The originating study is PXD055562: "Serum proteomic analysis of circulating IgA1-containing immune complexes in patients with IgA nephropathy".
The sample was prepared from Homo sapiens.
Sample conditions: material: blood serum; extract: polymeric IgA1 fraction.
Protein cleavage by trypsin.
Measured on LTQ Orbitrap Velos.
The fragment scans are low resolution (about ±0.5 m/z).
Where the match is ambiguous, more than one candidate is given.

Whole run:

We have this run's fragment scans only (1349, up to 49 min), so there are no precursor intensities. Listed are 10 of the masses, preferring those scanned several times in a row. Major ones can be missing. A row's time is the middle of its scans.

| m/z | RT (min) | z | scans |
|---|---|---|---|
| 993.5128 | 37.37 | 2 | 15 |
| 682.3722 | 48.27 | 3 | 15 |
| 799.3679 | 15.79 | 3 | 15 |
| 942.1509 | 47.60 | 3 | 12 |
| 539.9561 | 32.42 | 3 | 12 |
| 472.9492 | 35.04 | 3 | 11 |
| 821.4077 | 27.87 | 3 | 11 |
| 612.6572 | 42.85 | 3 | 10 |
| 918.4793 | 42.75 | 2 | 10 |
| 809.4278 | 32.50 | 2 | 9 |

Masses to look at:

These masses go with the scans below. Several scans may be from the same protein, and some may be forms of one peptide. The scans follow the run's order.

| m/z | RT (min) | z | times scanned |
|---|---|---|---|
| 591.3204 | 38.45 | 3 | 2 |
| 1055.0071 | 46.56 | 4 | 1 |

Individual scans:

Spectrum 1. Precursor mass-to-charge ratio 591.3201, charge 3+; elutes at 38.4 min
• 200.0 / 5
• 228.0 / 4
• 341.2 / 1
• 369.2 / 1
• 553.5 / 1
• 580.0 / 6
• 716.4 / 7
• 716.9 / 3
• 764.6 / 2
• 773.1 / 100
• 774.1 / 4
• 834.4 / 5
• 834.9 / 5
Peptide call: NILNSEELDIQDLKK
Probability correct: 0.60
From: Apolipoprotein B-100 (APOB, P04114), if the peptide is right
Assigned peaks: 200.0 -> a2, 228.0 -> b2, 341.2 -> b3, 716.4 -> y12²⁺, 773.1 -> y13²⁺

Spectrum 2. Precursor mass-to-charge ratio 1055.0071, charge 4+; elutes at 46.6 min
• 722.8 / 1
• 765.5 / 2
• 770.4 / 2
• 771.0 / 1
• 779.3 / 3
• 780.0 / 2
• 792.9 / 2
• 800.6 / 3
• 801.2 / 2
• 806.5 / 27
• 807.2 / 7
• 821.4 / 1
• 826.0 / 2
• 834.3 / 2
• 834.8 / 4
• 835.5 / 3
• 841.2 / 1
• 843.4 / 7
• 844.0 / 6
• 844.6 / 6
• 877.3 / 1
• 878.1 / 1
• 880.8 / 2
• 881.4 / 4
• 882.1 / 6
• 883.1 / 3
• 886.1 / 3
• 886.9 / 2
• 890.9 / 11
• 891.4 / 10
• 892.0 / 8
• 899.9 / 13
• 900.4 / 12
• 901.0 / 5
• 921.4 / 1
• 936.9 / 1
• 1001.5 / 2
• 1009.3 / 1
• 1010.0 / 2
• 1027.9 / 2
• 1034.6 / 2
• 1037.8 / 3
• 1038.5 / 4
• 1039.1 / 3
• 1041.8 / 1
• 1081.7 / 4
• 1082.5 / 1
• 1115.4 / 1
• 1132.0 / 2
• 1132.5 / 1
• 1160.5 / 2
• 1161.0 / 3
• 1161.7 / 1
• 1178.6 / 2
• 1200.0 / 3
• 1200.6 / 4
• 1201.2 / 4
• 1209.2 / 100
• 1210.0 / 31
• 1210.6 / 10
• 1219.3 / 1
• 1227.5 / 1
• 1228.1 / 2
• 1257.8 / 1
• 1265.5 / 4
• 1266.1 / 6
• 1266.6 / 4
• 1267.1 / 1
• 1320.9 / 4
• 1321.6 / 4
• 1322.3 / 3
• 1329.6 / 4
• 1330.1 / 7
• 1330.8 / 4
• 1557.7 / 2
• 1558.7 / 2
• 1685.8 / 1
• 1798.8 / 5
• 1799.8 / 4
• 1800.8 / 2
Peptide call: M[Oxidation]NVVTSALEASGLGPSHLDM[Oxidation]NYVLQQLANWQDAHYRR
Probability correct: 0.55
From: Huntingtin-associated protein 1 (HAP1, P54257), if the peptide is right
Assigned peaks: 843.4 -> y13²⁺, 890.9 -> b18²⁺, 899.9 -> y14²⁺, 1160.5 -> b22²⁺, 1210.0 -> b23²⁺, 1329.6 -> b14-NH3, 1798.8 -> y14, 1799.8 -> y14+i

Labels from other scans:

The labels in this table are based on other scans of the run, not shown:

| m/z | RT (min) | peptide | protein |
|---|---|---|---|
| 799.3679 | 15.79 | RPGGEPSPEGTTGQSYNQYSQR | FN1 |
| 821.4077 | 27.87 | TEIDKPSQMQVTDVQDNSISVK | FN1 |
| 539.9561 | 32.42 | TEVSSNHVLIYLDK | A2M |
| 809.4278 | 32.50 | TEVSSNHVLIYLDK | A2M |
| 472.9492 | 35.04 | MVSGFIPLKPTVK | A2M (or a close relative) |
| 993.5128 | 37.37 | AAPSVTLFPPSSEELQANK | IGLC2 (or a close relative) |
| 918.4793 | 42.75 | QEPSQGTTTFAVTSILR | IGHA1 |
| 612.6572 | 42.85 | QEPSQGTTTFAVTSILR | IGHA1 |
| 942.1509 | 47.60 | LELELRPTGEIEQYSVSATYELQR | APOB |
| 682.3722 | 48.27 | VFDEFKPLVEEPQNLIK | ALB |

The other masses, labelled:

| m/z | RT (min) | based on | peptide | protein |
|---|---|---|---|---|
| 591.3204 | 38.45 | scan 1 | NILNSEELDIQDLKK (uncertain) | APOB, if the peptide is right |
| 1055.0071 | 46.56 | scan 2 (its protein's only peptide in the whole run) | M[Oxidation]NVVTSALEASGLGPSHLDM[Oxidation]NYVLQQLANWQDAHYRR (uncertain) | HAP1, if the peptide is right (rests on one peptide) |